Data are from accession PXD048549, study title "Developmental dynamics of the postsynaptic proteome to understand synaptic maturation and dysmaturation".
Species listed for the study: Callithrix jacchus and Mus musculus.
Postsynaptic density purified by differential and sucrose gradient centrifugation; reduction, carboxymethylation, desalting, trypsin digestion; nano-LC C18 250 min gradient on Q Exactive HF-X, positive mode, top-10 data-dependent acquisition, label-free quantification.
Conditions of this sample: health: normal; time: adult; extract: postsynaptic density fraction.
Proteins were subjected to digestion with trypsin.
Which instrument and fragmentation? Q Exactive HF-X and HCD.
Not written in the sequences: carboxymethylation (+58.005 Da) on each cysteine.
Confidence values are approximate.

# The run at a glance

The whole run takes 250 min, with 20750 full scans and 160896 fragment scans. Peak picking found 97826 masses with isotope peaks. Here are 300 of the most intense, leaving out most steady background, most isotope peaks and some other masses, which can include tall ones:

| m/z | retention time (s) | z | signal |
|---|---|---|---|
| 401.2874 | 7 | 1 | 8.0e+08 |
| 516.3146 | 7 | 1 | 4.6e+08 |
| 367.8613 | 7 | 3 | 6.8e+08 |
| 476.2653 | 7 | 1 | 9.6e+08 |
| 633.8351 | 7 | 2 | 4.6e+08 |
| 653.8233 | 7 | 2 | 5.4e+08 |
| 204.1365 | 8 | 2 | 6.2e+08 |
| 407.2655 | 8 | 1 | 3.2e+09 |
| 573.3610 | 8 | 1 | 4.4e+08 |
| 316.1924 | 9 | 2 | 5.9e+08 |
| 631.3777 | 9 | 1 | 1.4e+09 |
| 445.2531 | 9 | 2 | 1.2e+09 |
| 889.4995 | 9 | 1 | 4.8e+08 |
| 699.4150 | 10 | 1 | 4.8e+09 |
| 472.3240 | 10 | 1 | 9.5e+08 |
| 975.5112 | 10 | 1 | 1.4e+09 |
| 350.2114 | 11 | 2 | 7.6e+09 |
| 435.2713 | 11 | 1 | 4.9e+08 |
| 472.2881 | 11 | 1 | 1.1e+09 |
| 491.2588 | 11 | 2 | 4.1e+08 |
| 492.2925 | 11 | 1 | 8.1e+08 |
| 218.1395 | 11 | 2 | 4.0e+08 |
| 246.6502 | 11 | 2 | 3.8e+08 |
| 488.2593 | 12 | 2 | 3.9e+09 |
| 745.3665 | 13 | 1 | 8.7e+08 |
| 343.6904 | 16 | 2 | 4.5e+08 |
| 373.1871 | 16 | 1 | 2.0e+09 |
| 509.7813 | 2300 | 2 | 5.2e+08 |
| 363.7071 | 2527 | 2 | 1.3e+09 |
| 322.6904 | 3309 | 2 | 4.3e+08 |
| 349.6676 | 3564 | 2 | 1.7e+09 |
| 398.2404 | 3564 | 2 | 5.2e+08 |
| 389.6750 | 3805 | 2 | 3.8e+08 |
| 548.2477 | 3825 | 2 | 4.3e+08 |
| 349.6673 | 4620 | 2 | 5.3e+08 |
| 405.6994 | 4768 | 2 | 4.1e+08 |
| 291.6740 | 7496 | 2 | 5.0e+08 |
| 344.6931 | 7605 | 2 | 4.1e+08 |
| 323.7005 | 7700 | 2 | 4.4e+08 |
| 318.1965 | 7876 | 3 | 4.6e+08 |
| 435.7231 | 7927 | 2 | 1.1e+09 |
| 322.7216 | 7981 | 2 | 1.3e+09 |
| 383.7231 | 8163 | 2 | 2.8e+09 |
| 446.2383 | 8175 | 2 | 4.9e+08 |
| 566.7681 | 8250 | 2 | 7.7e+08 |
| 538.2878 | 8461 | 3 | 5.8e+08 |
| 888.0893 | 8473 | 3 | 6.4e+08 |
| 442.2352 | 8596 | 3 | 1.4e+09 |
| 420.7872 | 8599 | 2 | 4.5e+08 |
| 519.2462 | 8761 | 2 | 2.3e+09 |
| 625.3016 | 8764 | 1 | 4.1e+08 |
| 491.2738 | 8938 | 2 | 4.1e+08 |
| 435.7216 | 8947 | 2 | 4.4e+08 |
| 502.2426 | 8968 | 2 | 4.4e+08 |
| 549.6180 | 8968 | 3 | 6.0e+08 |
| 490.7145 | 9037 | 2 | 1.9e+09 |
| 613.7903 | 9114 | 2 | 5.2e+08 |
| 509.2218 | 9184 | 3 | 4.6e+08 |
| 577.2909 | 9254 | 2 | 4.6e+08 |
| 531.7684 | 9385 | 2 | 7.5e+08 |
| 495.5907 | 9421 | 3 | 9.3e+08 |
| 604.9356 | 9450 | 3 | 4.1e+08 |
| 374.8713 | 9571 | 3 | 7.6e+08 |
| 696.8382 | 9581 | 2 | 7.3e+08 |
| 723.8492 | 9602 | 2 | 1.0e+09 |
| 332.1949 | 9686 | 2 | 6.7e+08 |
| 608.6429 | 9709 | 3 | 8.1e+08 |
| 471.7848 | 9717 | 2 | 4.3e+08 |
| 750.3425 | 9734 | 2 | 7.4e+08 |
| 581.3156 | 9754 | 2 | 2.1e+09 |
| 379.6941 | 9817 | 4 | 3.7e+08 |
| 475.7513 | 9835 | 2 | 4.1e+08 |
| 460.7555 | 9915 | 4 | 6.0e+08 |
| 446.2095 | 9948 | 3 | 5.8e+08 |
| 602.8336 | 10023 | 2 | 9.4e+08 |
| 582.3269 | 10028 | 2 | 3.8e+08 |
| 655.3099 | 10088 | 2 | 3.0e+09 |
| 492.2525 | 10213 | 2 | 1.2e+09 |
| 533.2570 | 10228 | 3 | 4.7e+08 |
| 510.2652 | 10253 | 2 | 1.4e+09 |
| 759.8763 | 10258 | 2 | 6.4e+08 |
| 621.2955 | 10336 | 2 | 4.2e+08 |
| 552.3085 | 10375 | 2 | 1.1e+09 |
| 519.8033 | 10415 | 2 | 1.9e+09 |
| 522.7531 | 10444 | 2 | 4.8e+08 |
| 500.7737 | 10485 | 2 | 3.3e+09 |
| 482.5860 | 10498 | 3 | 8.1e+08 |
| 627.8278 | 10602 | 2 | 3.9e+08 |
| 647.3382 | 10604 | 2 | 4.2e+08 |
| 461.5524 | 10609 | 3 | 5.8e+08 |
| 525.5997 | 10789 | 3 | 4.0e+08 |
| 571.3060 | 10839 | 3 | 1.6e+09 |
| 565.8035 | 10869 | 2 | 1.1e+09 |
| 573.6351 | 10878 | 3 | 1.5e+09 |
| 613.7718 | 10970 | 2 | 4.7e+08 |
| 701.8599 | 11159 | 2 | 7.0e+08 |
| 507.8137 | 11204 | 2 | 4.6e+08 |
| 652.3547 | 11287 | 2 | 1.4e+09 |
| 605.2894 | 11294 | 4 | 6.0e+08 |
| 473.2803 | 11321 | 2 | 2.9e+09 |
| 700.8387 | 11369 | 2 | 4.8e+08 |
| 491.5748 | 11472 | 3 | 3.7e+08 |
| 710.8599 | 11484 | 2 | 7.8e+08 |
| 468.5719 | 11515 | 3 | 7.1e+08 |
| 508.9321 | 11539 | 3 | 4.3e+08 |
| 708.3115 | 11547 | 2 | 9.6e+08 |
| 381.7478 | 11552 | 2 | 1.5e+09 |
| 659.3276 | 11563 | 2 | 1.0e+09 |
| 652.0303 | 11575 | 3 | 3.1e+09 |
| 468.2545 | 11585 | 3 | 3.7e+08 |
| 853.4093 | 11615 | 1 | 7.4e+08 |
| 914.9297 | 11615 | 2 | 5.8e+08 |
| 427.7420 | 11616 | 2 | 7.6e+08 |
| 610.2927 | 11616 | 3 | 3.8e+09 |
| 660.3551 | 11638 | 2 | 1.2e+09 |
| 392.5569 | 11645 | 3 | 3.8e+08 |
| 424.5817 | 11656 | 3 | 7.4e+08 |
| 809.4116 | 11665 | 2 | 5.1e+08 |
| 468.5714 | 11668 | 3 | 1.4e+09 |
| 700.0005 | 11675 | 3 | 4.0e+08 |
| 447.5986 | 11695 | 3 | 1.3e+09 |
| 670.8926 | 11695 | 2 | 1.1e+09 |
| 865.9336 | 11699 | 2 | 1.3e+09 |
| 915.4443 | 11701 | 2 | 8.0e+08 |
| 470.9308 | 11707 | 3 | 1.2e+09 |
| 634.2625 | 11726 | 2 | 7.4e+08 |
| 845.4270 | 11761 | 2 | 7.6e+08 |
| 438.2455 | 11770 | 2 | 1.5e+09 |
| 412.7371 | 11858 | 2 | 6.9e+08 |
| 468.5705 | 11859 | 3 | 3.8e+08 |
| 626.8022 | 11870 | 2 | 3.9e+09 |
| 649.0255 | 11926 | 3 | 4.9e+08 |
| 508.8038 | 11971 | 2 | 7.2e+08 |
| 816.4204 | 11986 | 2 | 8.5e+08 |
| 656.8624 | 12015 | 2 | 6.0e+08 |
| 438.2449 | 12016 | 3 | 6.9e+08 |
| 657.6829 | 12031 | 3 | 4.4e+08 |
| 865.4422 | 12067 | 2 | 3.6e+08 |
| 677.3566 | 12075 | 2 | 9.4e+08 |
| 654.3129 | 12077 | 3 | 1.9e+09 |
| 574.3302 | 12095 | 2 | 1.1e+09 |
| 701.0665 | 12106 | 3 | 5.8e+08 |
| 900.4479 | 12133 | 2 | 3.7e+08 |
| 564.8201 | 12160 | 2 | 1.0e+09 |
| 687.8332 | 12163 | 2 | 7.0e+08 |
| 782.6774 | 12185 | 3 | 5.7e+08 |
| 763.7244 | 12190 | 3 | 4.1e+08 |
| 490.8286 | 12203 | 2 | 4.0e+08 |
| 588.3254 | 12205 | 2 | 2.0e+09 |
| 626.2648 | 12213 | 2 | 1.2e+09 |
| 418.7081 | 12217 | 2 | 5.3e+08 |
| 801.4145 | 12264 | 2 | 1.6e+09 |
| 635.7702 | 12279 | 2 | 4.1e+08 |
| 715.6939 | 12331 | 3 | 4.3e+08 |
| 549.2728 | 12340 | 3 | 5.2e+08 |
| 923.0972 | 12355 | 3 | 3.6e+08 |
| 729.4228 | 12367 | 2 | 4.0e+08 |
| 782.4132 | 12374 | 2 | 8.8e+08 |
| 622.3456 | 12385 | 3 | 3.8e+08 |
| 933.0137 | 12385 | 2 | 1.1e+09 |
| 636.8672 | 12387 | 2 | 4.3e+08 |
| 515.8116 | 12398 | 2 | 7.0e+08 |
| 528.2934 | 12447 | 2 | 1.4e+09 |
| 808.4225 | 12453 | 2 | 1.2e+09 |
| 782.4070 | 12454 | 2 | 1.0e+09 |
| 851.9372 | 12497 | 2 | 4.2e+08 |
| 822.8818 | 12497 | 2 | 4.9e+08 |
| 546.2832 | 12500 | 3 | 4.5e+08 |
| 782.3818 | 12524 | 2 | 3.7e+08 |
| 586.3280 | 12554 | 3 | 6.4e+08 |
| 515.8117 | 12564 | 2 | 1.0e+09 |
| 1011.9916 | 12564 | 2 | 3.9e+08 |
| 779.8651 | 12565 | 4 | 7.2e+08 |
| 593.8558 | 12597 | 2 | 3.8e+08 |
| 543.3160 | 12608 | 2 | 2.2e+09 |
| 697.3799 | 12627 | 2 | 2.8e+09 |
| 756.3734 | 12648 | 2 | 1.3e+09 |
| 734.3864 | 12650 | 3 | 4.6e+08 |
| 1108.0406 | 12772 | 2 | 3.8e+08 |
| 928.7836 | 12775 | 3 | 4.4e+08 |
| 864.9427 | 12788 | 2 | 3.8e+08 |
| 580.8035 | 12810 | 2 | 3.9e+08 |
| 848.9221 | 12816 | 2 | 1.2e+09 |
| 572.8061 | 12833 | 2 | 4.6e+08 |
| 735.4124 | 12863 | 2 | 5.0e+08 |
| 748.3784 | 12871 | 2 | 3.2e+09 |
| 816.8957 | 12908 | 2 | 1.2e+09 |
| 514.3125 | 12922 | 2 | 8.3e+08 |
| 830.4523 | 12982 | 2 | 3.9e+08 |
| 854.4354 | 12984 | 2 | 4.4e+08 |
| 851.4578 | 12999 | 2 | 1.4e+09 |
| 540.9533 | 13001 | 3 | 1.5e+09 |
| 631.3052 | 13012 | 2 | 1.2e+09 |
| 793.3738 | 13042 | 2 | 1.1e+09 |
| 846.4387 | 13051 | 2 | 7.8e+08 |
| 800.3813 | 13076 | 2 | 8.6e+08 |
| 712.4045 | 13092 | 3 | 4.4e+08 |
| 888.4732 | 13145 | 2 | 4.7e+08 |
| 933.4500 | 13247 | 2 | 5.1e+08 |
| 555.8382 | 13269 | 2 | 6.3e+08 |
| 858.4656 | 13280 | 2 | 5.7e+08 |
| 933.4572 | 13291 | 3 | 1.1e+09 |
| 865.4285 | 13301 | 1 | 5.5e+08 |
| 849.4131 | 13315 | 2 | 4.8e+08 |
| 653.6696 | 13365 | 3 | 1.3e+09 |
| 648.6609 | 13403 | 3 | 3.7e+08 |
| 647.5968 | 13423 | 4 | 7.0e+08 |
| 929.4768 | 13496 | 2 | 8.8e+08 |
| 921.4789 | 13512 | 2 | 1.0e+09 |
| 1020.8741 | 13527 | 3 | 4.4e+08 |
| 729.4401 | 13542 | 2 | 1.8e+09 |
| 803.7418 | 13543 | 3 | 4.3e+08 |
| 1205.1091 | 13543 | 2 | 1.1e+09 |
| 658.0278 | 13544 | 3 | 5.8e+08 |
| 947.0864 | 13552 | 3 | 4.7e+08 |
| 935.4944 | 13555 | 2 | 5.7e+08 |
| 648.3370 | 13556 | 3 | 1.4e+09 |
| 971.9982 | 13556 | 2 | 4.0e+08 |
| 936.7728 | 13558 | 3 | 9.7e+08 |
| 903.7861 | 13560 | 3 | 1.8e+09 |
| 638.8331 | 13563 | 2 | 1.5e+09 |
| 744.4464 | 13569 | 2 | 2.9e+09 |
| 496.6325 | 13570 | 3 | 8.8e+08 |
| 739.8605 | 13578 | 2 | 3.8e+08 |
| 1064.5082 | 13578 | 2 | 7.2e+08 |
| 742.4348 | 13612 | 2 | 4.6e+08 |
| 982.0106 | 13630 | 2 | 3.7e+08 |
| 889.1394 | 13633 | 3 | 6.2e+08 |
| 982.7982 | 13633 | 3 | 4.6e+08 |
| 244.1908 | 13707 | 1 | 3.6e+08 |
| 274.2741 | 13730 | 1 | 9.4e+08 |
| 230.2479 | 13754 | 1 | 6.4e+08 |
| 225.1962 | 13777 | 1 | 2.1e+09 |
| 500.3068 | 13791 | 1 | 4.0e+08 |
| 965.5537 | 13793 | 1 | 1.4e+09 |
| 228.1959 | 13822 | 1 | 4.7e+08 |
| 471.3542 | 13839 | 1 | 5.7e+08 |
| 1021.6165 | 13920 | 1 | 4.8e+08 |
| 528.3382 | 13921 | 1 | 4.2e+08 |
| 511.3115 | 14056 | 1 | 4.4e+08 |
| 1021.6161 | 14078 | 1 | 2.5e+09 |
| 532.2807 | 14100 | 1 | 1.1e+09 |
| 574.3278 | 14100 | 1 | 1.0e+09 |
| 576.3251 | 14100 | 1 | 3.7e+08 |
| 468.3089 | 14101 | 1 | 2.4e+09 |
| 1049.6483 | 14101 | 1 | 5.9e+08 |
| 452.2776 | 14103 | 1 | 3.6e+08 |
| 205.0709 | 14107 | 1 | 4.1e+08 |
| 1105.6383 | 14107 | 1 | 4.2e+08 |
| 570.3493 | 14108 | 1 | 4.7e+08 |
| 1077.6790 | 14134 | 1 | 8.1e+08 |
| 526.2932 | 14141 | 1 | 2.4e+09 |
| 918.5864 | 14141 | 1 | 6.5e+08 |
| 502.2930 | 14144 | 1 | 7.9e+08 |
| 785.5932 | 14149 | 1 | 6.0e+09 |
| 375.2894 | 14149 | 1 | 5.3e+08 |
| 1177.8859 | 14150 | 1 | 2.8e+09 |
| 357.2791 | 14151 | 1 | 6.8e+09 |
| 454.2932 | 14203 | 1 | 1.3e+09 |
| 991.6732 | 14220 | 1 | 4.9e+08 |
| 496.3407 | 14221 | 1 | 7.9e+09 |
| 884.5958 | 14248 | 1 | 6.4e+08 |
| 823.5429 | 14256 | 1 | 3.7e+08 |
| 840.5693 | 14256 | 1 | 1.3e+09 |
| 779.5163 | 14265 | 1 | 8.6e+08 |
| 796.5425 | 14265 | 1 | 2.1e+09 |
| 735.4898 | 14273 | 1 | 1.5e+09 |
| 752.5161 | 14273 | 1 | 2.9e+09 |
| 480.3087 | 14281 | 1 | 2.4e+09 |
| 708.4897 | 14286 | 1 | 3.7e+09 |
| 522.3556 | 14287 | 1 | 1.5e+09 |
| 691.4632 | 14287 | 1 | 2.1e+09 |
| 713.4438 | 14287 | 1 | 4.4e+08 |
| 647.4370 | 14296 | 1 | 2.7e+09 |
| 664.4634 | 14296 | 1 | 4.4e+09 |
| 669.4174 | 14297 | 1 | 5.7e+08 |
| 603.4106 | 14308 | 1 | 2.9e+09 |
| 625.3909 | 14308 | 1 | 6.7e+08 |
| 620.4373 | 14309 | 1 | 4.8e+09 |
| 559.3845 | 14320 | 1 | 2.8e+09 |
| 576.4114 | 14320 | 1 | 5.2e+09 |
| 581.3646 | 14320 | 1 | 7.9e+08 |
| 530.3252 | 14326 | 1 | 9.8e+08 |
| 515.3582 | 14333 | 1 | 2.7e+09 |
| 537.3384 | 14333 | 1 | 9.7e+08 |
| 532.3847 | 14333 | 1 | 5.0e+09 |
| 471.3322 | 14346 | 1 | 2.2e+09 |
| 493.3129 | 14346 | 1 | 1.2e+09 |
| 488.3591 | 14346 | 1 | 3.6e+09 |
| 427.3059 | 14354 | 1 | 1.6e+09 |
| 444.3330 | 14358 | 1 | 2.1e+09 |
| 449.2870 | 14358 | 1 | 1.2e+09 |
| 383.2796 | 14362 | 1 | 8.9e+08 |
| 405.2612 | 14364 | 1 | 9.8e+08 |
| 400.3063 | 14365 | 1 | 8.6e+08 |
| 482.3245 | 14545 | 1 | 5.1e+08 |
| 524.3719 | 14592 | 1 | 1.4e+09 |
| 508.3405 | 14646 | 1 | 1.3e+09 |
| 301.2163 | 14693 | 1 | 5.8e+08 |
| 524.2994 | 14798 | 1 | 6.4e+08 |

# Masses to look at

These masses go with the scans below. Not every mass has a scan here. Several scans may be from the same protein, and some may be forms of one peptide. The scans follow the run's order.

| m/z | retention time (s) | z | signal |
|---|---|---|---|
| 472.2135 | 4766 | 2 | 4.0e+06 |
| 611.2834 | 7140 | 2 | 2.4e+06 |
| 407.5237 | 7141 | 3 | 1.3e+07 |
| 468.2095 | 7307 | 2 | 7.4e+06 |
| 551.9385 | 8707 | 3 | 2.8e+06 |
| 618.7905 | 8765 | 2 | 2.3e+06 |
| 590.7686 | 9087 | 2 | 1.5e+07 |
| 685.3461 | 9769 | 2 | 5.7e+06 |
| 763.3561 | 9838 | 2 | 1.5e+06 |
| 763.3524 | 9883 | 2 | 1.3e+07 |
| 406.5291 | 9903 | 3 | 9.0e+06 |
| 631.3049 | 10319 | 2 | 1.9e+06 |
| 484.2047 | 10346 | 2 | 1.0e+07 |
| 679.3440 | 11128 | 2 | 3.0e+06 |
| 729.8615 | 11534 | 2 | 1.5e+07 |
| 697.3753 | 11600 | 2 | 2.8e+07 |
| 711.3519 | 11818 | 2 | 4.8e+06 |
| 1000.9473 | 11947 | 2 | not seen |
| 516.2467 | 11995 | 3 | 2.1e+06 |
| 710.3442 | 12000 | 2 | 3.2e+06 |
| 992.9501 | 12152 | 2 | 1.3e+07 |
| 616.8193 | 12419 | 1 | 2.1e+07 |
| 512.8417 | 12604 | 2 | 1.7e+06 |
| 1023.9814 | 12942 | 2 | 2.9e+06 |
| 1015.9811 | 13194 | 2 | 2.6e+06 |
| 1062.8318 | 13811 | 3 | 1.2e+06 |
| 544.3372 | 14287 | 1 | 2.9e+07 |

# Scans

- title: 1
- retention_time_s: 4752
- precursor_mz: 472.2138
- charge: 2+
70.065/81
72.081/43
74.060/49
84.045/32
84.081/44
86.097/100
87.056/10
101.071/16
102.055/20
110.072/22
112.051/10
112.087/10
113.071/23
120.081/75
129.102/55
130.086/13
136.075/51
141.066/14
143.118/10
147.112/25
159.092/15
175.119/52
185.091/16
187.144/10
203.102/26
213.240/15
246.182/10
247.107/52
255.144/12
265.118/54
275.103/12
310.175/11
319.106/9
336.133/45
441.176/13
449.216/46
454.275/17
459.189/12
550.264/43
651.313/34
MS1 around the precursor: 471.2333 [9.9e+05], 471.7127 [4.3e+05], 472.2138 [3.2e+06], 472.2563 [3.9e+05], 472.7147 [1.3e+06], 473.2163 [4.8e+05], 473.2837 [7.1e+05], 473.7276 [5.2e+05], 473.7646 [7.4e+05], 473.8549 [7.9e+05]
Peptide matches:
#1 EYTTICR | 0.99
Peak identities:
* 86.097 = imm(L/I)
* 265.118 = a(2)
* 175.119 = y(1)
* 136.075 = imm(Y)
* 74.060 = imm(T)
* 449.216 = y(3)
* 336.133 = y(2)
* 550.264 = y(4)
* 651.313 = y(5)
* 84.045 = imm(E-H2O)
* 102.055 = a(1)
* 275.103 = b(2)-H2O
* 112.087 = imm(R-NH3)
* 319.106 = y(2)-NH3

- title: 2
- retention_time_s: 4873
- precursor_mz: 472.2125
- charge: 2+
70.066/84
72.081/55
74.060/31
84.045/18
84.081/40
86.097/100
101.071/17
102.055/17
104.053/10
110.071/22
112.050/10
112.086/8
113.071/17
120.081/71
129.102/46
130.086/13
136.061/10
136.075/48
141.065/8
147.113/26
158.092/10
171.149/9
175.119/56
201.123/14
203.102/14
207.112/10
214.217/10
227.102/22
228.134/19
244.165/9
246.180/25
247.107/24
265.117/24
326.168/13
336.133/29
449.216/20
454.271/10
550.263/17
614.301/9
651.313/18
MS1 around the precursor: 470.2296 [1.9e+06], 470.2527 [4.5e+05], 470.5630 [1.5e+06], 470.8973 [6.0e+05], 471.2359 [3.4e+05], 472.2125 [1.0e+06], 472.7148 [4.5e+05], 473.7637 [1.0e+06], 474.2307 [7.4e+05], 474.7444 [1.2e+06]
The same precursor as scan 1, but 2 min later. The peaks in common include that scan's y(1), y(2), y(3), y(4) and y(5).
Peptide matches:
#1 EYTTICR | 0.99
Peak identities:
* 86.097 = imm(L/I)
* 175.119 = y(1)
* 136.075 = imm(Y)
* 74.060 = imm(T)
* 336.133 = y(2)
* 265.117 = a(2)
* 449.216 = y(3)
* 84.045 = imm(E-H2O)
* 651.313 = y(5)
* 550.263 = y(4)
* 102.055 = a(1)
* 158.092 = y(1)-NH3
* 112.086 = imm(R-NH3)

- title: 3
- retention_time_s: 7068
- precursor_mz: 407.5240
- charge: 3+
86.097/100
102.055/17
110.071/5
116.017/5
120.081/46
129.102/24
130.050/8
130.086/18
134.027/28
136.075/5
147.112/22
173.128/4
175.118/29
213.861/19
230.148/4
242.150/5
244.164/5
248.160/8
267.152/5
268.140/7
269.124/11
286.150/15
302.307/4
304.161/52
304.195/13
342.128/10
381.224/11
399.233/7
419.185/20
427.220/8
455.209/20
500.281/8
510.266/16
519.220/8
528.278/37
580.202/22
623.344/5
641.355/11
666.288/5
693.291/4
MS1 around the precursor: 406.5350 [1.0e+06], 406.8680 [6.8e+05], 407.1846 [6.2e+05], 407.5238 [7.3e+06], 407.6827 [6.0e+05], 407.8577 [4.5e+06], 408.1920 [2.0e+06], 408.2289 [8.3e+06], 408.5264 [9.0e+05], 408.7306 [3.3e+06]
Peptide matches:
#1 ERLELCDER | 0.99
Peak identities:
* 86.097 = imm(L/I)
* 304.161 = y(2)
* 528.278 = b(4)
* 175.118 = y(1)
* 580.202 = y(4)
* 419.185 = y(3)
* 102.055 = a(1)
* 510.266 = b(4)-H2O
* 286.150 = b(2)
* 381.224 = b(3)-H2O
* 641.355 = b(5)
* 269.124 = b(2)-NH3
* 500.281 = a(4)
* 268.140 = b(2)-H2O
* 399.233 = b(3)
* 623.344 = b(5)-H2O
* 693.291 = y(5)

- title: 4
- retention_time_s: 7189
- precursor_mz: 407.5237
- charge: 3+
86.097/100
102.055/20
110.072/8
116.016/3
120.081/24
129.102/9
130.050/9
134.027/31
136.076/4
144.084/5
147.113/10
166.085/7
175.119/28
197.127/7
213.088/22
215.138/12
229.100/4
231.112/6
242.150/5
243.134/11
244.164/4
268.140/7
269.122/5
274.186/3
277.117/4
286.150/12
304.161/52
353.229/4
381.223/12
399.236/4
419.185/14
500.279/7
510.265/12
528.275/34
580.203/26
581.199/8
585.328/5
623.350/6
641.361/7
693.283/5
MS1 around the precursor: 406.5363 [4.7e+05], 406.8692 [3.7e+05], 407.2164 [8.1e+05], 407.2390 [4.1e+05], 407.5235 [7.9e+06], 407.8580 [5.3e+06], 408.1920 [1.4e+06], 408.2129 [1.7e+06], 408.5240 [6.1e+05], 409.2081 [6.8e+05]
Same precursor as scan 3, but 2 min later. Recurring here: that scan's b(3), b(4), b(5), y(1), y(2), y(3), y(4) and y(5).
Peptide matches:
#1 ERLELCDER | 0.99
Peak identities:
* 86.097 = imm(L/I)
* 304.161 = y(2)
* 528.275 = b(4)
* 175.119 = y(1)
* 580.203 = y(4)
* 102.055 = a(1)
* 419.185 = y(3)
* 215.138 = internal LE-CO
* 286.150 = b(2)
* 510.265 = b(4)-H2O
* 381.223 = b(3)-H2O
* 243.134 = internal LE
* 500.279 = a(4)
* 268.140 = b(2)-H2O
* 641.361 = b(5)
* 623.350 = b(5)-H2O
* 269.122 = b(2)-NH3
* 693.283 = y(5)
* 399.236 = b(3)

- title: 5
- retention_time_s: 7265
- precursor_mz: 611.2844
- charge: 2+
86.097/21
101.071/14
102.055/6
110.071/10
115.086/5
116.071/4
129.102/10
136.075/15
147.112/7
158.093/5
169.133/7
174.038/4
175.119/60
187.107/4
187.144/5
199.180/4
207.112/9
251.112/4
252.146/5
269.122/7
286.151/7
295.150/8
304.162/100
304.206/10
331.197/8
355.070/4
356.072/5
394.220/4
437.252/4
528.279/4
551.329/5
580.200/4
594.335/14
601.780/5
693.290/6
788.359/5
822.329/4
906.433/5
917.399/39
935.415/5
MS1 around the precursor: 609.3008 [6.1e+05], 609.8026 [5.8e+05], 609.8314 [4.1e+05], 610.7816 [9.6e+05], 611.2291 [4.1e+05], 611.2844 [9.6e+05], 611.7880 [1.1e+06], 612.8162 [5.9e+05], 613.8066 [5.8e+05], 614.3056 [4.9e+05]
Peptide matches:
#1 ERLELCDER as its M+1 isotope | 0.99
Peak identities:
* 304.162 = y(2)
* 175.119 = y(1)
* 917.399 = b(7)
* 86.097 = imm(L/I)
* 269.122 = b(2)-NH3
* 286.151 = b(2)
* 102.055 = a(1)
* 693.290 = y(5)
* 935.415 = y(7)
* 158.093 = y(1)-NH3
* 601.780 = precursor-H2O++
* 528.279 = b(4)
* 822.329 = y(6)
* 580.200 = y(4)

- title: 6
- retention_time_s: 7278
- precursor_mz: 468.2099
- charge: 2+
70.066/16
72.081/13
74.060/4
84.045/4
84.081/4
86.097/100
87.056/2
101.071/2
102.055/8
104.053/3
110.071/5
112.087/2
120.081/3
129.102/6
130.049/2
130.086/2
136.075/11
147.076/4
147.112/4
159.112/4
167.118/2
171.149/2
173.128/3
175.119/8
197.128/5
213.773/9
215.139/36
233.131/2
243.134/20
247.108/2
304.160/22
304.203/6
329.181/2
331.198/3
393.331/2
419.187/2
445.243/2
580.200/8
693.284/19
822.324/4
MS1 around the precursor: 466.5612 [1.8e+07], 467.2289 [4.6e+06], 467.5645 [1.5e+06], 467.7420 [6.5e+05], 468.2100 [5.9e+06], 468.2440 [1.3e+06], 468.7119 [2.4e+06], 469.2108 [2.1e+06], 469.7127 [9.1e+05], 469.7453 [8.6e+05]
Against scan 4, the neutral mass is about 285.14 Da lighter. Shared peaks include scan 4's y(1), y(2), y(3), y(4) and y(5). Shifted by that mass: that scan's b(4) to 243.134 (b(2) here).
Peptide matches:
#1 LELCDER | 0.99
Peak identities:
* 86.097 = imm(L/I)
* 215.139 = a(2)
* 304.160 = y(2)
* 243.134 = b(2)
* 693.284 = y(5)
* 175.119 = y(1)
* 102.055 = imm(E)
* 580.200 = y(4)
* 84.045 = imm(E-H2O)
* 822.324 = y(6)
* 112.087 = imm(R-NH3)
* 419.187 = y(3)

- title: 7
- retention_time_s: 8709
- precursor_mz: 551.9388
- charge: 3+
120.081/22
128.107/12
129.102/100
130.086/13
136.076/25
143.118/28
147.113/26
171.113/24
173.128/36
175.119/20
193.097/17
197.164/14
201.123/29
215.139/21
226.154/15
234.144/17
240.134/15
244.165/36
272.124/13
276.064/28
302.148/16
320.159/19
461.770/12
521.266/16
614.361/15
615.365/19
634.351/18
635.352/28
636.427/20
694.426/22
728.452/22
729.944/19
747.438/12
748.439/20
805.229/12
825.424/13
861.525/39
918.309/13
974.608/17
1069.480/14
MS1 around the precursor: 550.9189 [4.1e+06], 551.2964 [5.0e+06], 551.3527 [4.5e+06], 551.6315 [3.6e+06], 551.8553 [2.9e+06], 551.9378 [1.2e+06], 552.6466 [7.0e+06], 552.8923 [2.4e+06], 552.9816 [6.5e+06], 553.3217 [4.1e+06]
Peptide matches:
#1 VTVGDITCTGEGTSKK | 0.60
#2 other | 0.40
Peak identities:
* 129.102 = y(1)-H2O
* 173.128 = a(2)
* 201.123 = b(2)
* 147.113 = y(1)
* 1069.480 = y(10)
* 130.086 = y(1)-NH3

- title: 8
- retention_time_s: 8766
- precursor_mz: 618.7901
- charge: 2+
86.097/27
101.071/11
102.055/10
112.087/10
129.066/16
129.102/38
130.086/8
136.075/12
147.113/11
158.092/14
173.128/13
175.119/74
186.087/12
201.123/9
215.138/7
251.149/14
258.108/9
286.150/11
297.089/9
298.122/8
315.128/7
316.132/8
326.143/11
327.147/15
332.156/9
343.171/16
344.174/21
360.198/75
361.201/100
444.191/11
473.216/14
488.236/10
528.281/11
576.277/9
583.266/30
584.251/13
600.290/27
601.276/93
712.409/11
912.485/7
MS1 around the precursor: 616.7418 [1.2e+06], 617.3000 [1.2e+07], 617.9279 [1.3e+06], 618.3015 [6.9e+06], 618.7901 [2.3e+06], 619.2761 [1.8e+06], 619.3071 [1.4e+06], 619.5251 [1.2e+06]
Peptide matches:
#1 YCAEGGGPVLGR | 0.65
#2 other | 0.35
Peak identities:
* 175.119 = y(1)
* 86.097 = imm(L/I)
* 158.092 = y(1)-NH3
* 136.075 = imm(Y)
* 712.409 = y(8)
* 102.055 = imm(E)
* 112.087 = imm(R-NH3)
* 297.089 = a(2)
* 912.485 = y(10)

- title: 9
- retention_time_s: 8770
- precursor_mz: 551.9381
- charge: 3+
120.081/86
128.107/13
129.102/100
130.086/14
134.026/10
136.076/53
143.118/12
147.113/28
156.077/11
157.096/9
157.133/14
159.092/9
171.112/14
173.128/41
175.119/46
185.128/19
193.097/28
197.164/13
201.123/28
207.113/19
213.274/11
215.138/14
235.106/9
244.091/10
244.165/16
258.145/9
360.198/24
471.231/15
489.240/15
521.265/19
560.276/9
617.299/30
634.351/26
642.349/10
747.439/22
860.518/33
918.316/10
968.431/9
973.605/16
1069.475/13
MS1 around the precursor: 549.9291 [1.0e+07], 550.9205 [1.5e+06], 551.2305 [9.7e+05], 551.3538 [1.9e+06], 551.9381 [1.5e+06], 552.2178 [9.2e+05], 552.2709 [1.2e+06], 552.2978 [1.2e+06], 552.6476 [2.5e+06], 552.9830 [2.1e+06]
Peptide matches:
#1 VTVGDITCTGEGTSKK | 0.90
Peak identities:
* 129.102 = y(1)-H2O
* 173.128 = a(2)
* 147.113 = y(1)
* 201.123 = b(2)
* 130.086 = y(1)-NH3
* 1069.475 = y(10)
* 968.431 = y(9)

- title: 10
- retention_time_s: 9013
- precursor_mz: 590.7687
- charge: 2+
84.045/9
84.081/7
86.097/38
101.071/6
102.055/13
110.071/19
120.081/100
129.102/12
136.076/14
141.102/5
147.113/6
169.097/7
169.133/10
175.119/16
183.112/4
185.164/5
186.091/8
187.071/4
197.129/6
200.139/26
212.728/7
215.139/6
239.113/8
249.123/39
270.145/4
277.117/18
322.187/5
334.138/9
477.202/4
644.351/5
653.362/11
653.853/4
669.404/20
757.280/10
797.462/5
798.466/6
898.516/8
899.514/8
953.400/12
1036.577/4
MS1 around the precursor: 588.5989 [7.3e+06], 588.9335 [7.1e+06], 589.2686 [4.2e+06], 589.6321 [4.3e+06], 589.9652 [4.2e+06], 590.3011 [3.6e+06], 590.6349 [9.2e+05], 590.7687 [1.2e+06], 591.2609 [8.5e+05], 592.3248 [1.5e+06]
Peptide matches:
#1 NIPVYECER | 0.90
Peak identities:
* 86.097 = imm(L/I)
* 200.139 = a(2)
* 175.119 = y(1)
* 136.076 = imm(Y)
* 102.055 = imm(E)
* 953.400 = y(7)
* 757.280 = y(5)
* 84.045 = imm(E-H2O)
* 477.202 = y(7)++
Further peaks fit a co-eluting peptide: FEGEPATHTQPGVQLR, 3+, precursor 589.63. Ions: b(2) 277.117, b(3) 334.138, y(6) 669.404, y(7) 797.462, y(8) 898.516

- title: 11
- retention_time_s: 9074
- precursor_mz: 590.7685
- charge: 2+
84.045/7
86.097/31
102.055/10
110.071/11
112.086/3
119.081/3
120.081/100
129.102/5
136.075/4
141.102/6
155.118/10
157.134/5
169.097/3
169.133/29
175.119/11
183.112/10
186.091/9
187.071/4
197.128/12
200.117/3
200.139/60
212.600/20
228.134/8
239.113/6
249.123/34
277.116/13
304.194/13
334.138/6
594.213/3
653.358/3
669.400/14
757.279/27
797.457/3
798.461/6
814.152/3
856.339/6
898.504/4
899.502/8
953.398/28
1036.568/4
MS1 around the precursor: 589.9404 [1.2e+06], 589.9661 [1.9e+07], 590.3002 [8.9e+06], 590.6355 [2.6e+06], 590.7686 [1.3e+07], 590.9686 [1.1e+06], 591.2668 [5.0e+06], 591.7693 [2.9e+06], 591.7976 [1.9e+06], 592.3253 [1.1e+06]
Same precursor as scan 10. Shared peaks include scan 10's y(1), y(5) and y(7).
Peptide matches:
#1 NIPVYECER | 0.99
Peak identities:
* 200.139 = a(2)
* 86.097 = imm(L/I)
* 953.398 = y(7)
* 757.279 = y(5)
* 175.119 = y(1)
* 102.055 = imm(E)
* 228.134 = b(2)
* 84.045 = imm(E-H2O)
* 856.339 = y(6)
* 136.075 = imm(Y)
* 112.086 = imm(R-NH3)
* 594.213 = y(4)
Further peaks fit a co-eluting peptide: FEGEPATHTQPGVQLR, 3+, precursor 589.63. Ions: b(2) 277.116, b(3) 334.138, y(6) 669.400, y(7) 797.457, y(8) 898.504

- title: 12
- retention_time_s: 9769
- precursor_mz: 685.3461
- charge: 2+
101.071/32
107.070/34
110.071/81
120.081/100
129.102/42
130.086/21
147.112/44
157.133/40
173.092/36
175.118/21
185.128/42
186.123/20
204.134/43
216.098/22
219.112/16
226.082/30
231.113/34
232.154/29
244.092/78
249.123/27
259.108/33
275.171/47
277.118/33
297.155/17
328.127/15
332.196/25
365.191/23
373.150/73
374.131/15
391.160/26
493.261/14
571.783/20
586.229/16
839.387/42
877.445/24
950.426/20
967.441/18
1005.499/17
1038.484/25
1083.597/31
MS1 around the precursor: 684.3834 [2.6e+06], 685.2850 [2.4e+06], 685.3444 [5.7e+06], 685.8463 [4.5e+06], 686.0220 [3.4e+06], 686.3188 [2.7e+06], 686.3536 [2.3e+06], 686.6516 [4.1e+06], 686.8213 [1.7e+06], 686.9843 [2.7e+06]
Peptide matches:
#1 GAVHQLCQSLAGK | 0.99
Peak identities:
* 110.071 = imm(H)
* 275.171 = y(3)
* 147.112 = y(1)
* 204.134 = y(2)
* 129.102 = y(1)-H2O
* 101.071 = a(2)
* 877.445 = y(8)
* 365.191 = b(4)
* 130.086 = y(1)-NH3
* 571.783 = y(10)++
* 186.123 = y(2)-H2O
* 1005.499 = y(9)

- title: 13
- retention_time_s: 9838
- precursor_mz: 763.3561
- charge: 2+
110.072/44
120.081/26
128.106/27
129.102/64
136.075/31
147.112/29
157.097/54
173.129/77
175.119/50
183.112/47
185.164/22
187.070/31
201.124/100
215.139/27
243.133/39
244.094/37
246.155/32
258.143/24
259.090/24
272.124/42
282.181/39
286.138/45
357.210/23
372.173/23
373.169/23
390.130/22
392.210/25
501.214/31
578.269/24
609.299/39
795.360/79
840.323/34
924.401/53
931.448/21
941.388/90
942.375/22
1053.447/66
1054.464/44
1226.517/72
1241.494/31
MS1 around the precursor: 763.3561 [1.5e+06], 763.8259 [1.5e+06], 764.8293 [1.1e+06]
Compared with scan 9, this peptide measures about 128.09 Da lighter. Shared peaks include that scan's b(2) and y(1). Shifted by that mass: scan 9's y(9) to 840.323 (y(8) here), y(10) to 941.388 (y(9) here).
Peptide matches:
#1 VTVGDITCTGEGTSK | 0.99
Peak identities:
* 201.124 = b(2)
* 941.388 = y(9)
* 173.129 = a(2)
* 1226.517 = y(12)
* 129.102 = y(1)-H2O
* 183.112 = b(2)-H2O
* 286.138 = internal GDI
* 1054.464 = y(10)
* 272.124 = internal VGD
* 282.181 = b(3)-H2O
* 840.323 = y(8)
* 147.112 = y(1)
* 392.210 = y(4)
* 578.269 = y(6)
* 258.143 = internal TVG
* 357.210 = b(4)
* 373.169 = internal TVGD

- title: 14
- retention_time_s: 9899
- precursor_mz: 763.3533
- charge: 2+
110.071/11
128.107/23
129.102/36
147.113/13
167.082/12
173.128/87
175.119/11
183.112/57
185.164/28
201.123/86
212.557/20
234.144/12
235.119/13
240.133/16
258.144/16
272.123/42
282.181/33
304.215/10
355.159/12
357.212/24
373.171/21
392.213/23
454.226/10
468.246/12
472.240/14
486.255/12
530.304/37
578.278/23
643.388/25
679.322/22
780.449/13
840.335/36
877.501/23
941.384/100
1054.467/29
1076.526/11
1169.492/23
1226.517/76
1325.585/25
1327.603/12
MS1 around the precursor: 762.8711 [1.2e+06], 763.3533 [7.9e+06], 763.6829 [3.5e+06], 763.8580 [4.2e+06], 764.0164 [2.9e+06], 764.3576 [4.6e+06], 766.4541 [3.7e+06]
Same precursor as scan 13. Shared peaks include that scan's b(4), y(1), y(4), y(6), y(8), y(9), y(10) and y(12).
Peptide matches:
#1 VTVGDITCTGEGTSK | 0.99
Peak identities:
* 941.384 = y(9)
* 173.128 = a(2)
* 201.123 = b(2)
* 1226.517 = y(12)
* 183.112 = b(2)-H2O
* 272.123 = internal VGD
* 840.335 = y(8)
* 129.102 = y(1)-H2O
* 282.181 = b(3)-H2O
* 1054.467 = y(10)
* 1325.585 = y(13)
* 357.212 = b(4)
* 392.213 = y(4)
* 578.278 = y(6)
* 1169.492 = y(11)
* 679.322 = y(7)
* 373.171 = internal TVGD
* 258.144 = internal TVG
* 240.133 = internal TVG-H2O
* 472.240 = b(5)
* 147.113 = y(1)
* 234.144 = y(2)
* 454.226 = b(5)-H2O

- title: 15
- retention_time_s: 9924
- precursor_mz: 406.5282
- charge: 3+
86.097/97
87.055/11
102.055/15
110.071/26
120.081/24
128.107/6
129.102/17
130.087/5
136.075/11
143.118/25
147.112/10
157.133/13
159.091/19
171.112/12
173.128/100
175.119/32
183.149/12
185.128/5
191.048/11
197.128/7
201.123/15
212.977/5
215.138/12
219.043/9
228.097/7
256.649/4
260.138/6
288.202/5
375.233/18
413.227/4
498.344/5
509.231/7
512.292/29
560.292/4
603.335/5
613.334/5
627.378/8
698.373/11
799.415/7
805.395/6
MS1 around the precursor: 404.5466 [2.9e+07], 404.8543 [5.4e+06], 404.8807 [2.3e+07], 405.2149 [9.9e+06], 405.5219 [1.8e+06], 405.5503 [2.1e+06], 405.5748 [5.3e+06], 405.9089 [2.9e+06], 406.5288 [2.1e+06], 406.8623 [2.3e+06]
Peptide matches:
#1 SLGCTWHSLR | 0.99
Peak identities:
* 173.128 = a(2)
* 86.097 = imm(L/I)
* 175.119 = y(1)
* 512.292 = y(4)
* 110.071 = imm(H)
* 143.118 = internal LG-CO
* 159.091 = imm(W)
* 375.233 = y(3)
* 201.123 = b(2)
* 171.112 = internal LG
* 698.373 = y(5)
* 191.048 = internal GC-CO
* 219.043 = internal GC
* 799.415 = y(6)
* 509.231 = y(8)++
* 288.202 = y(2)
* 256.649 = y(4)++

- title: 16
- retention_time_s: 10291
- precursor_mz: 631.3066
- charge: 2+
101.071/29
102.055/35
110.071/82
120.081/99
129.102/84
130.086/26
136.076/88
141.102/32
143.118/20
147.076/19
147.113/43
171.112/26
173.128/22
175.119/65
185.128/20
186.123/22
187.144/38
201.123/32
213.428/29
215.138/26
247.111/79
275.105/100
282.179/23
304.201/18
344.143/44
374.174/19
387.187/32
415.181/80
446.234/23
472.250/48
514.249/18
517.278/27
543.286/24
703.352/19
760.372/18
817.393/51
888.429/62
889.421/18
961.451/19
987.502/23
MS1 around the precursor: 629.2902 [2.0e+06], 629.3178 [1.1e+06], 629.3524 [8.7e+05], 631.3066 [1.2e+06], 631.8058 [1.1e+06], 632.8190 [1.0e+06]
Peptide matches:
#1 LCVAGGWAGGNAK | 0.99
Peak identities:
* 275.105 = b(2)
* 129.102 = y(1)-H2O
* 247.111 = a(2)
* 888.429 = y(10)
* 817.393 = y(9)
* 147.113 = y(1)
* 201.123 = y(2)-NH3
* 130.086 = y(1)-NH3
* 446.234 = y(5)
* 987.502 = y(11)
* 374.174 = b(3)
* 703.352 = y(7)
* 760.372 = y(8)

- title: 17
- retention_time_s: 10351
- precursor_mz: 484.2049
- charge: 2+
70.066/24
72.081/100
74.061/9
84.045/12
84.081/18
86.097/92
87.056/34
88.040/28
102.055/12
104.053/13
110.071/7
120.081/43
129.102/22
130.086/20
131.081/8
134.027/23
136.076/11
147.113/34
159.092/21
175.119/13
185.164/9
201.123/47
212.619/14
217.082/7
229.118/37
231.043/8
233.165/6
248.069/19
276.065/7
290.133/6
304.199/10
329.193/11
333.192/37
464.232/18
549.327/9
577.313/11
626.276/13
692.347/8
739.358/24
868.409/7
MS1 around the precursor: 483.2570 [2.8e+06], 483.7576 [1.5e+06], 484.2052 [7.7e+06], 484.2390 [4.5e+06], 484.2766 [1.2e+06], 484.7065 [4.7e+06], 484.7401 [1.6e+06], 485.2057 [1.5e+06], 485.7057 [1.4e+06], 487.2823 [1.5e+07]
Peptide matches:
#1 NCDLMWK | 0.99
Peak identities:
* 86.097 = imm(L/I)
* 333.192 = y(2)
* 87.056 = a(1)
* 147.113 = y(1)
* 88.040 = imm(D)
* 129.102 = y(1)-H2O
* 159.092 = imm(W)
* 130.086 = y(1)-NH3
* 248.069 = a(2)
* 84.081 = imm(K-NH3)
* 464.232 = y(3)
* 104.053 = imm(M)
* 577.313 = y(4)
* 692.347 = y(5)
* 276.065 = b(2)

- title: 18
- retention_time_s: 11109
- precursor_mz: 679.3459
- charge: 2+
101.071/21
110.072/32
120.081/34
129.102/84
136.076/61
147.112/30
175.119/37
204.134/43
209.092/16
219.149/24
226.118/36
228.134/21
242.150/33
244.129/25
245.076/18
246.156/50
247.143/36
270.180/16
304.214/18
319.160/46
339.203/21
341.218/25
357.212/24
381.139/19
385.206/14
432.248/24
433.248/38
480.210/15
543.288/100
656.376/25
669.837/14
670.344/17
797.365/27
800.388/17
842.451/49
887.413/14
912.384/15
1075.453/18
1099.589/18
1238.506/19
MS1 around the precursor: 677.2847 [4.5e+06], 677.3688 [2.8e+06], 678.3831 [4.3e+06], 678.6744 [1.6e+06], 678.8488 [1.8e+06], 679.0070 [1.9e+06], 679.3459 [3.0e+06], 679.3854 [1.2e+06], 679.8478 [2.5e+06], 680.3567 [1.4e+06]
Peptide matches:
#1 QEGTVWIPSPSR as its M+1 isotope | 0.60
#2 Q[+0.9840]EGTVWIPSPSR | 0.15
#3 other | 0.25
Either deamidation, or the instrument picked a heavier isotope.
Peak identities (best match):
* 543.288 = y(5)
* 842.451 = y(7)
* 175.119 = y(1)
* 656.376 = y(6)
* 101.071 = a(1)
* 1099.589 = y(10)
* 670.344 = precursor-H2O++ iso1
* 669.837 = precursor-H2O++

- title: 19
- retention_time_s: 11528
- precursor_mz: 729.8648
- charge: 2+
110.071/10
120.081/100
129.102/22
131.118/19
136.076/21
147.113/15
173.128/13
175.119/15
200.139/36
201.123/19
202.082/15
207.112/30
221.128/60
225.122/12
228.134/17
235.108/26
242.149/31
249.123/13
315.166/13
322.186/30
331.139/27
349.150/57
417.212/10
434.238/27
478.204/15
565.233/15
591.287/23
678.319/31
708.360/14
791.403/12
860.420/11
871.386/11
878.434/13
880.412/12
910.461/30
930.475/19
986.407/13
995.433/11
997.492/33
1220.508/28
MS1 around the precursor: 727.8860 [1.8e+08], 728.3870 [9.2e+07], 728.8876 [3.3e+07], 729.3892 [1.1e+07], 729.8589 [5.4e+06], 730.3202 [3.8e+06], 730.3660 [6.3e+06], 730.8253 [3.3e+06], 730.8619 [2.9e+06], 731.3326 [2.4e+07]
Peptide matches:
#1 FSNISPENHISLT | 0.75
#2 other | 0.25
Peak identities:
* 120.081 = imm(F)
* 349.150 = b(3)
* 997.492 = y(9)
* 678.319 = internal PENHIS
* 910.461 = y(8)
* 207.112 = a(2)
* 331.139 = b(3)-H2O
* 235.108 = b(2)
* 591.287 = internal PENHI
* 478.204 = internal PENH
* 315.166 = internal SNI
* 871.386 = b(8)-H2O
* 110.071 = imm(H)

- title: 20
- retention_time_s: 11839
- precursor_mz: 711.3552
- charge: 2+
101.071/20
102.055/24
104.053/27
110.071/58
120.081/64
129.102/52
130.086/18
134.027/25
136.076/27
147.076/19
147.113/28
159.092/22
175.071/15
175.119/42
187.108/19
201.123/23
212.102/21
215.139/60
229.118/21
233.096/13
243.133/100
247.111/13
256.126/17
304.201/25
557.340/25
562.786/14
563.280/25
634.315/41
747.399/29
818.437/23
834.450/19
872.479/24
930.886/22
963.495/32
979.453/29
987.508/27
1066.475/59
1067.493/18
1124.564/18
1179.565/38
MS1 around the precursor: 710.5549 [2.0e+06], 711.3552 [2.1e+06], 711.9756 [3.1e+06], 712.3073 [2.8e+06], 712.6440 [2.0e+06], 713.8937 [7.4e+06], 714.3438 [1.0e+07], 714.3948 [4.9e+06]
Peptide matches:
#1 IEISCALATEASR | 0.90
Peak identities:
* 243.133 = b(2)
* 215.139 = a(2)
* 1066.475 = y(10)
* 175.119 = y(1)
* 634.315 = y(6)
* 1179.565 = y(11)
* 979.453 = y(9)
* 747.399 = y(7)
* 563.280 = y(5)
* 102.055 = imm(E)
* 818.437 = y(8)

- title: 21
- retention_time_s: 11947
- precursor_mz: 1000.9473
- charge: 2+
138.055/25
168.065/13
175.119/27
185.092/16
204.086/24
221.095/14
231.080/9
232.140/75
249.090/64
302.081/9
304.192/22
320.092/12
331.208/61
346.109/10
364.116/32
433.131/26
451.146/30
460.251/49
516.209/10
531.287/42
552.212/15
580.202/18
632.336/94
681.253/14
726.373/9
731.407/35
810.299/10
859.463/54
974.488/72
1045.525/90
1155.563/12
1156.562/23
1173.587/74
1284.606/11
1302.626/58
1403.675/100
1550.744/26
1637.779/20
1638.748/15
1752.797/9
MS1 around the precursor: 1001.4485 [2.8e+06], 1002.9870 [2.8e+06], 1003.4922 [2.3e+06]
Peptide matches:
#1 M[+15.9949]TDSFTEQADQVTAEVGR | 0.99
Peak identities:
* 1403.675 = y(13)
* 632.336 = y(6)
* 1045.525 = y(10)
* 232.140 = y(2)
* 1173.587 = y(11)
* 974.488 = y(9)
* 249.090 = b(2)
* 331.208 = y(3)
* 1302.626 = y(12)
* 859.463 = y(8)
* 460.251 = y(4)
* 531.287 = y(5)
* 731.407 = y(7)
* 364.116 = b(3)
* 451.146 = b(4)
* 175.119 = y(1)
* 1550.744 = y(14)
* 1156.562 = y(11)-NH3
* 1637.779 = y(15)
* 580.202 = b(5)-H2O
* 185.092 = b(2)-CH4SO
* 221.095 = a(2)
* 681.253 = b(6)-H2O
* 1284.606 = y(12)-H2O
* 810.299 = b(7)-H2O
* 346.109 = b(3)-H2O
* 1752.797 = y(16)
* 231.080 = b(2)-H2O

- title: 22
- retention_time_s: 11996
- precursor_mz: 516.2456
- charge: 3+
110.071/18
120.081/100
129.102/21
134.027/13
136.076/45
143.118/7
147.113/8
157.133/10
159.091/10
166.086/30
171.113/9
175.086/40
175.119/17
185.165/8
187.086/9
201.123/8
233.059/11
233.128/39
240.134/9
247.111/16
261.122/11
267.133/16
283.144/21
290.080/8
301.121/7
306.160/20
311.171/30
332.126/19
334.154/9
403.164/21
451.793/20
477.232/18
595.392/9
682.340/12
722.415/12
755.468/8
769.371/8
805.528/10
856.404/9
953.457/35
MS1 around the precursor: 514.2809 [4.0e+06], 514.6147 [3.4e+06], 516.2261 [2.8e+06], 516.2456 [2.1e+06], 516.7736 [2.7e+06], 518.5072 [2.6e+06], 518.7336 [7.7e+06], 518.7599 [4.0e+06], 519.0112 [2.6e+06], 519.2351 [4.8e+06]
Peptide matches:
#1 FWPYPSSPSWHR | 0.99
Peak identities:
* 120.081 = imm(F)
* 136.076 = imm(Y)
* 233.128 = internal PY-CO
* 953.457 = y(8)
* 306.160 = a(2)
* 477.232 = y(8)++
* 110.071 = imm(H)
* 175.119 = y(1)
* 682.340 = y(5)
* 261.122 = internal PY
* 159.091 = imm(W)
* 334.154 = b(2)
* 856.404 = y(7)
* 769.371 = y(6)

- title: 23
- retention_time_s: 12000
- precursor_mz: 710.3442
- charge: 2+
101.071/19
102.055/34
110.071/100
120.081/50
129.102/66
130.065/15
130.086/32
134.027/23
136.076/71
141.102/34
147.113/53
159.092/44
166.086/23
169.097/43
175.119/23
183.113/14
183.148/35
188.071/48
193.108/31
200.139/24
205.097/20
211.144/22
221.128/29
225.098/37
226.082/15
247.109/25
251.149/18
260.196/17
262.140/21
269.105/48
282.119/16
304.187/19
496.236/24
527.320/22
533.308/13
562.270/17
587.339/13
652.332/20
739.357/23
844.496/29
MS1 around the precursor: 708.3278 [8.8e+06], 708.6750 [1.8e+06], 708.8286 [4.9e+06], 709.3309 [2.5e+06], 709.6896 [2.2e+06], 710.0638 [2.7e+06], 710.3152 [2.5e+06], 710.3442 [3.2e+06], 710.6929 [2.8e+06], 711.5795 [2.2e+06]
Peptide matches:
#1 EGCEVGFIPSPVK | 0.90
Peak identities:
* 129.102 = y(1)-H2O
* 147.113 = y(1)
* 120.081 = imm(F)
* 102.055 = a(1)
* 130.086 = y(1)-NH3
* 844.496 = y(8)
* 527.320 = y(5)

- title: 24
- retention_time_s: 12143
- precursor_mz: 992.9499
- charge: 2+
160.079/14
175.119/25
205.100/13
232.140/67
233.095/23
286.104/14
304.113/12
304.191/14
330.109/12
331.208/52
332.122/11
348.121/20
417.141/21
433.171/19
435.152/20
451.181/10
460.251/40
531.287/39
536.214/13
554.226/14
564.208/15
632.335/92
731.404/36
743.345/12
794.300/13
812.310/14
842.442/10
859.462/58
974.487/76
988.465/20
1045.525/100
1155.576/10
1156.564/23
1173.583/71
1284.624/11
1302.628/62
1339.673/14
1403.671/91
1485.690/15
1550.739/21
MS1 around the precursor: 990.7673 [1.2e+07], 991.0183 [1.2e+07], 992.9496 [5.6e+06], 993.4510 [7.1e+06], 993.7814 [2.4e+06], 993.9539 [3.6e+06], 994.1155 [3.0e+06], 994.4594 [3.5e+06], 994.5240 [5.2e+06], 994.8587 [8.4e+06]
Relative to scan 21, the neutral mass is about 15.99 Da lighter. Recurring here: scan 21's y(7), y(8), y(9), y(10), y(11), y(12), y(13) and y(14). Shifted by that mass: scan 21's b(2) to 233.095, b(3) to 348.121, b(4) to 435.152.
Peptide matches:
#1 MTDSFTEQADQVTAEVGR | 0.99
Peak identities:
* 1045.525 = y(10)
* 632.335 = y(6)
* 1403.671 = y(13)
* 974.487 = y(9)
* 1173.583 = y(11)
* 232.140 = y(2)
* 1302.628 = y(12)
* 859.462 = y(8)
* 331.208 = y(3)
* 460.251 = y(4)
* 531.287 = y(5)
* 731.404 = y(7)
* 175.119 = y(1)
* 233.095 = b(2)
* 1156.564 = y(11)-NH3
* 1550.739 = y(14)
* 417.141 = b(4)-H2O
* 435.152 = b(4)
* 348.121 = b(3)
* 564.208 = b(5)-H2O
* 286.104 = internal TDS-H2O
* 812.310 = b(7)
* 794.300 = b(7)-H2O
* 205.100 = a(2)
* 304.113 = internal TDS
* 330.109 = b(3)-H2O
* 1284.624 = y(12)-H2O
* 842.442 = y(8)-NH3
* 1155.576 = y(11)-H2O
* 451.181 = internal TDSF

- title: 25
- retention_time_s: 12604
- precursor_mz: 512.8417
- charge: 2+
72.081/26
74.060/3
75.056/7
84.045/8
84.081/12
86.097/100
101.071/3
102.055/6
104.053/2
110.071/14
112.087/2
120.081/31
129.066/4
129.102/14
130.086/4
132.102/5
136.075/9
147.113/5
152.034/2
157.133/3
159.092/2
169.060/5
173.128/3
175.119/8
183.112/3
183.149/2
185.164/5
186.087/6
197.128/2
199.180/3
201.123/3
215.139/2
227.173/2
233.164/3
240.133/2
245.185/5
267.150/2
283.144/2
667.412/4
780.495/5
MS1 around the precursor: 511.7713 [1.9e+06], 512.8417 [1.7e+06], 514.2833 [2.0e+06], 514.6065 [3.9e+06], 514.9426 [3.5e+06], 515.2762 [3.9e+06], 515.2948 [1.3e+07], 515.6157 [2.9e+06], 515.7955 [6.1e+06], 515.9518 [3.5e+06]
Peptide matches: unidentified

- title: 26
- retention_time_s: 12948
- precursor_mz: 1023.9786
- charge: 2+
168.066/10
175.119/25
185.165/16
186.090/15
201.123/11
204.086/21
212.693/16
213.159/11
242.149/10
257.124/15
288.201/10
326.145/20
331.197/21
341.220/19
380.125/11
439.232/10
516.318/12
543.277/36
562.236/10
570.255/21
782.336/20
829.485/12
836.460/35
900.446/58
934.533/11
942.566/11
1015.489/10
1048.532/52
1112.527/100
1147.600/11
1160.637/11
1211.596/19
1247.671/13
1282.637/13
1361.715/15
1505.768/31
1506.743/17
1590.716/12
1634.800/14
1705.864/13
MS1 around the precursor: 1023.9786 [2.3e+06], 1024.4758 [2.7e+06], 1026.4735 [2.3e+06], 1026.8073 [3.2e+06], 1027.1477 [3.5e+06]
Peptide matches:
#1 ANASICFAVPDPLM[+15.9949]PDPSK | 0.99
Peak identities:
* 1112.527 = y(10)
* 900.446 = y(8)
* 1048.532 = y(10)-CH4SO
* 543.277 = y(5)
* 570.255 = internal PDPLM[+15.9949]
* 331.197 = y(3)
* 326.145 = b(4)-H2O
* 1211.596 = y(11)
* 257.124 = b(3)
* 186.090 = b(2)
* 1282.637 = y(12)
* 1590.716 = y(14)
* 201.123 = internal SI
* 1147.600 = y(11)-CH4SO
* 380.125 = internal CFA
* 439.232 = b(5)-H2O

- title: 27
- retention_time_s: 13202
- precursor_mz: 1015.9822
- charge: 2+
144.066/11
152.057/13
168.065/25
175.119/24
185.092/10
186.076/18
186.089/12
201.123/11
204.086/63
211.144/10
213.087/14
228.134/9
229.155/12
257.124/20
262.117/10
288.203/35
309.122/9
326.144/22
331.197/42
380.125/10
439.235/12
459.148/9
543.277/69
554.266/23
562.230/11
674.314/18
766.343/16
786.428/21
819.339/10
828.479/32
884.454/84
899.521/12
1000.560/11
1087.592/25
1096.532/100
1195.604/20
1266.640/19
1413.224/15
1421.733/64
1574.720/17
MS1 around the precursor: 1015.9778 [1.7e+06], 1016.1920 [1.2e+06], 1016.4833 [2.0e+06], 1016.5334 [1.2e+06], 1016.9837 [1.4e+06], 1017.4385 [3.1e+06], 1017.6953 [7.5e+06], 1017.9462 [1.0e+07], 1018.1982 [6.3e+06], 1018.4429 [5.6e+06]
Relative to scan 26, the neutral mass is about 15.99 Da lighter. Recurring here: that scan's b(2), b(3), y(3) and y(5). Moved by the same mass: that scan's y(8) to 884.454, y(10) to 1096.532, y(11) to 1195.604, y(12) to 1266.640, y(14) to 1574.720.
Peptide matches:
#1 ANASICFAVPDPLMPDPSK | 0.99
Peak identities:
* 1096.532 = y(10)
* 884.454 = y(8)
* 543.277 = y(5)
* 331.197 = y(3)
* 554.266 = internal PDPLM
* 326.144 = b(4)-H2O
* 257.124 = b(3)
* 1195.604 = y(11)
* 1266.640 = y(12)
* 674.314 = y(6)
* 1574.720 = y(14)
* 213.087 = internal PD
* 439.235 = internal PLMP
* 186.089 = b(2)
* 201.123 = internal SI
* 819.339 = b(8)-NH3
* 380.125 = internal CFA
* 211.144 = internal PL
* 185.092 = internal PS

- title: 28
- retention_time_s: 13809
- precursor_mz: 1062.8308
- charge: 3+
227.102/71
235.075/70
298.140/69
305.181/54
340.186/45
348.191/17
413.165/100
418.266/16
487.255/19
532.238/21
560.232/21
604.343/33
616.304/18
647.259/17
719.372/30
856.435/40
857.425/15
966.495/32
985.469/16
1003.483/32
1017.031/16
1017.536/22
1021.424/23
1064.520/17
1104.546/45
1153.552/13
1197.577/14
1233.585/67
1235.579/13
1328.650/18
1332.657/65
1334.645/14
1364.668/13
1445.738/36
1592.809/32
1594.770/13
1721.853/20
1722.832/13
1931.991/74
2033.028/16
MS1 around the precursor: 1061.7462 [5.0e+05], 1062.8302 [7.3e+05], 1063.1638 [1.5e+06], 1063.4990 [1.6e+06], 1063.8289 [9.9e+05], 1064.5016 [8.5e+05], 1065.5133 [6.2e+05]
Peptide matches:
#1 SM[+15.9949]PEADFSSWTPLEFLVETFHDWITGK | 0.99
Peak identities:
* 413.165 = internal PEAD
* 1931.991 = y(16)
* 227.102 = internal PE
* 235.075 = b(2)
* 298.140 = internal PEA
* 1233.585 = y(10)
* 1332.657 = y(11)
* 305.181 = y(3)
* 340.186 = internal PLE
* 1104.546 = y(9)
* 856.435 = y(7)
* 1445.738 = y(12)
* 604.343 = y(5)
* 1592.809 = y(13)
* 966.495 = y(16)++
* 719.372 = y(6)
* 1017.536 = y(17)++ iso1
* 560.232 = internal PEADF
* 1721.853 = y(14)
* 487.255 = internal PLEF
* 418.266 = y(4)
* 2033.028 = y(17)
* 1017.031 = y(17)++

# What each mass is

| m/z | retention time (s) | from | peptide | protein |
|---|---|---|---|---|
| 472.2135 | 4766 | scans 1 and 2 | EYTTICR | Prkra |
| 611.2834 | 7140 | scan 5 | ERLELCDER as its M+1 isotope | Cytochrome b-c1 complex subunit 6 (F7CVP1) |
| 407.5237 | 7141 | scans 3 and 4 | ERLELCDER | Cytochrome b-c1 complex subunit 6 (F7CVP1) |
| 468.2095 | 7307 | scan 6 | LELCDER | Cytochrome b-c1 complex subunit 6 (F7CVP1) |
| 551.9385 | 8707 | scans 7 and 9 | VTVGDITCTGEGTSKK | Prkra |
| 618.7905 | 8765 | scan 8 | YCAEGGGPVLGR (uncertain) | Cacnb1, if the peptide is right |
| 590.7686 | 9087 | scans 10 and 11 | NIPVYECER | Prkra |
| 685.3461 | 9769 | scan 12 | GAVHQLCQSLAGK | QDPR |
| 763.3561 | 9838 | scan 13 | VTVGDITCTGEGTSK | Prkra |
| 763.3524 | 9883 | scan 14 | VTVGDITCTGEGTSK | Prkra |
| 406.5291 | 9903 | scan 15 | SLGCTWHSLR | Prkra |
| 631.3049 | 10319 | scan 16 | LCVAGGWAGGNAK | QDPR |
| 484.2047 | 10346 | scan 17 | NCDLMWK | QDPR |
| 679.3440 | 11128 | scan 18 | QEGTVWIPSPSR as its M+1 isotope (uncertain) | PLEKHA6, if the peptide is right |
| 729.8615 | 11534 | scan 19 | FSNISPENHISLT (uncertain) | Prkra, if the peptide is right |
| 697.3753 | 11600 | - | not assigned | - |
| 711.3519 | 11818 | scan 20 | IEISCALATEASR | PLEKHA6 |
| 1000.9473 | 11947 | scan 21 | M[+15.9949]TDSFTEQADQVTAEVGR | QDPR |
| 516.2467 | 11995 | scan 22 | FWPYPSSPSWHR | PLEKHA6 |
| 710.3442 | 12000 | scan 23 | EGCEVGFIPSPVK | Cacnb1 |
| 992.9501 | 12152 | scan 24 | MTDSFTEQADQVTAEVGR | QDPR |
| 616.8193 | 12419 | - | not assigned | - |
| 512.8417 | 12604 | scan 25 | not assigned | - |
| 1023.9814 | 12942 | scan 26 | ANASICFAVPDPLM[+15.9949]PDPSK | Prkra |
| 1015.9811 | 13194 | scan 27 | ANASICFAVPDPLMPDPSK | Prkra |
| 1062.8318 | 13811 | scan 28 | SM[+15.9949]PEADFSSWTPLEFLVETFHDWITGK | a variant or close relative of QDPR |
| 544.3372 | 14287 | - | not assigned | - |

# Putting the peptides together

- Scans 1, 2, 9, 10, 11, 13, 14, 15, 26 and 27: 6 peptides of Interferon-inducible double-stranded RNA-dependent protein kinase activator A (Prkra, Q9WTX2, Mus musculus). These scans cover residues 48-56, 70-85, 101-119, 158-164 and 210-219 of its 313 residues. Scans 7 and 19 may belong here too.
- Scans 3, 4, 5 and 6: 2 peptides of Cytochrome b-c1 complex subunit 6 (LOC100406481, F7CVP1). These scans cover residues 48-56 of its 91 residues.
- Scans 12, 16, 17, 21, 24 and 28: 5 peptides of Dihydropteridine reductase (QDPR, F7HUM6) or of its close relatives.
- Scans 20 and 22: 2 peptides of Pleckstrin homology domain containing A6 (PLEKHA6, A0A2R8N5H2). These scans cover residues 829-840 and 1116-1128 of its 1172 residues. Scan 18 may belong here too.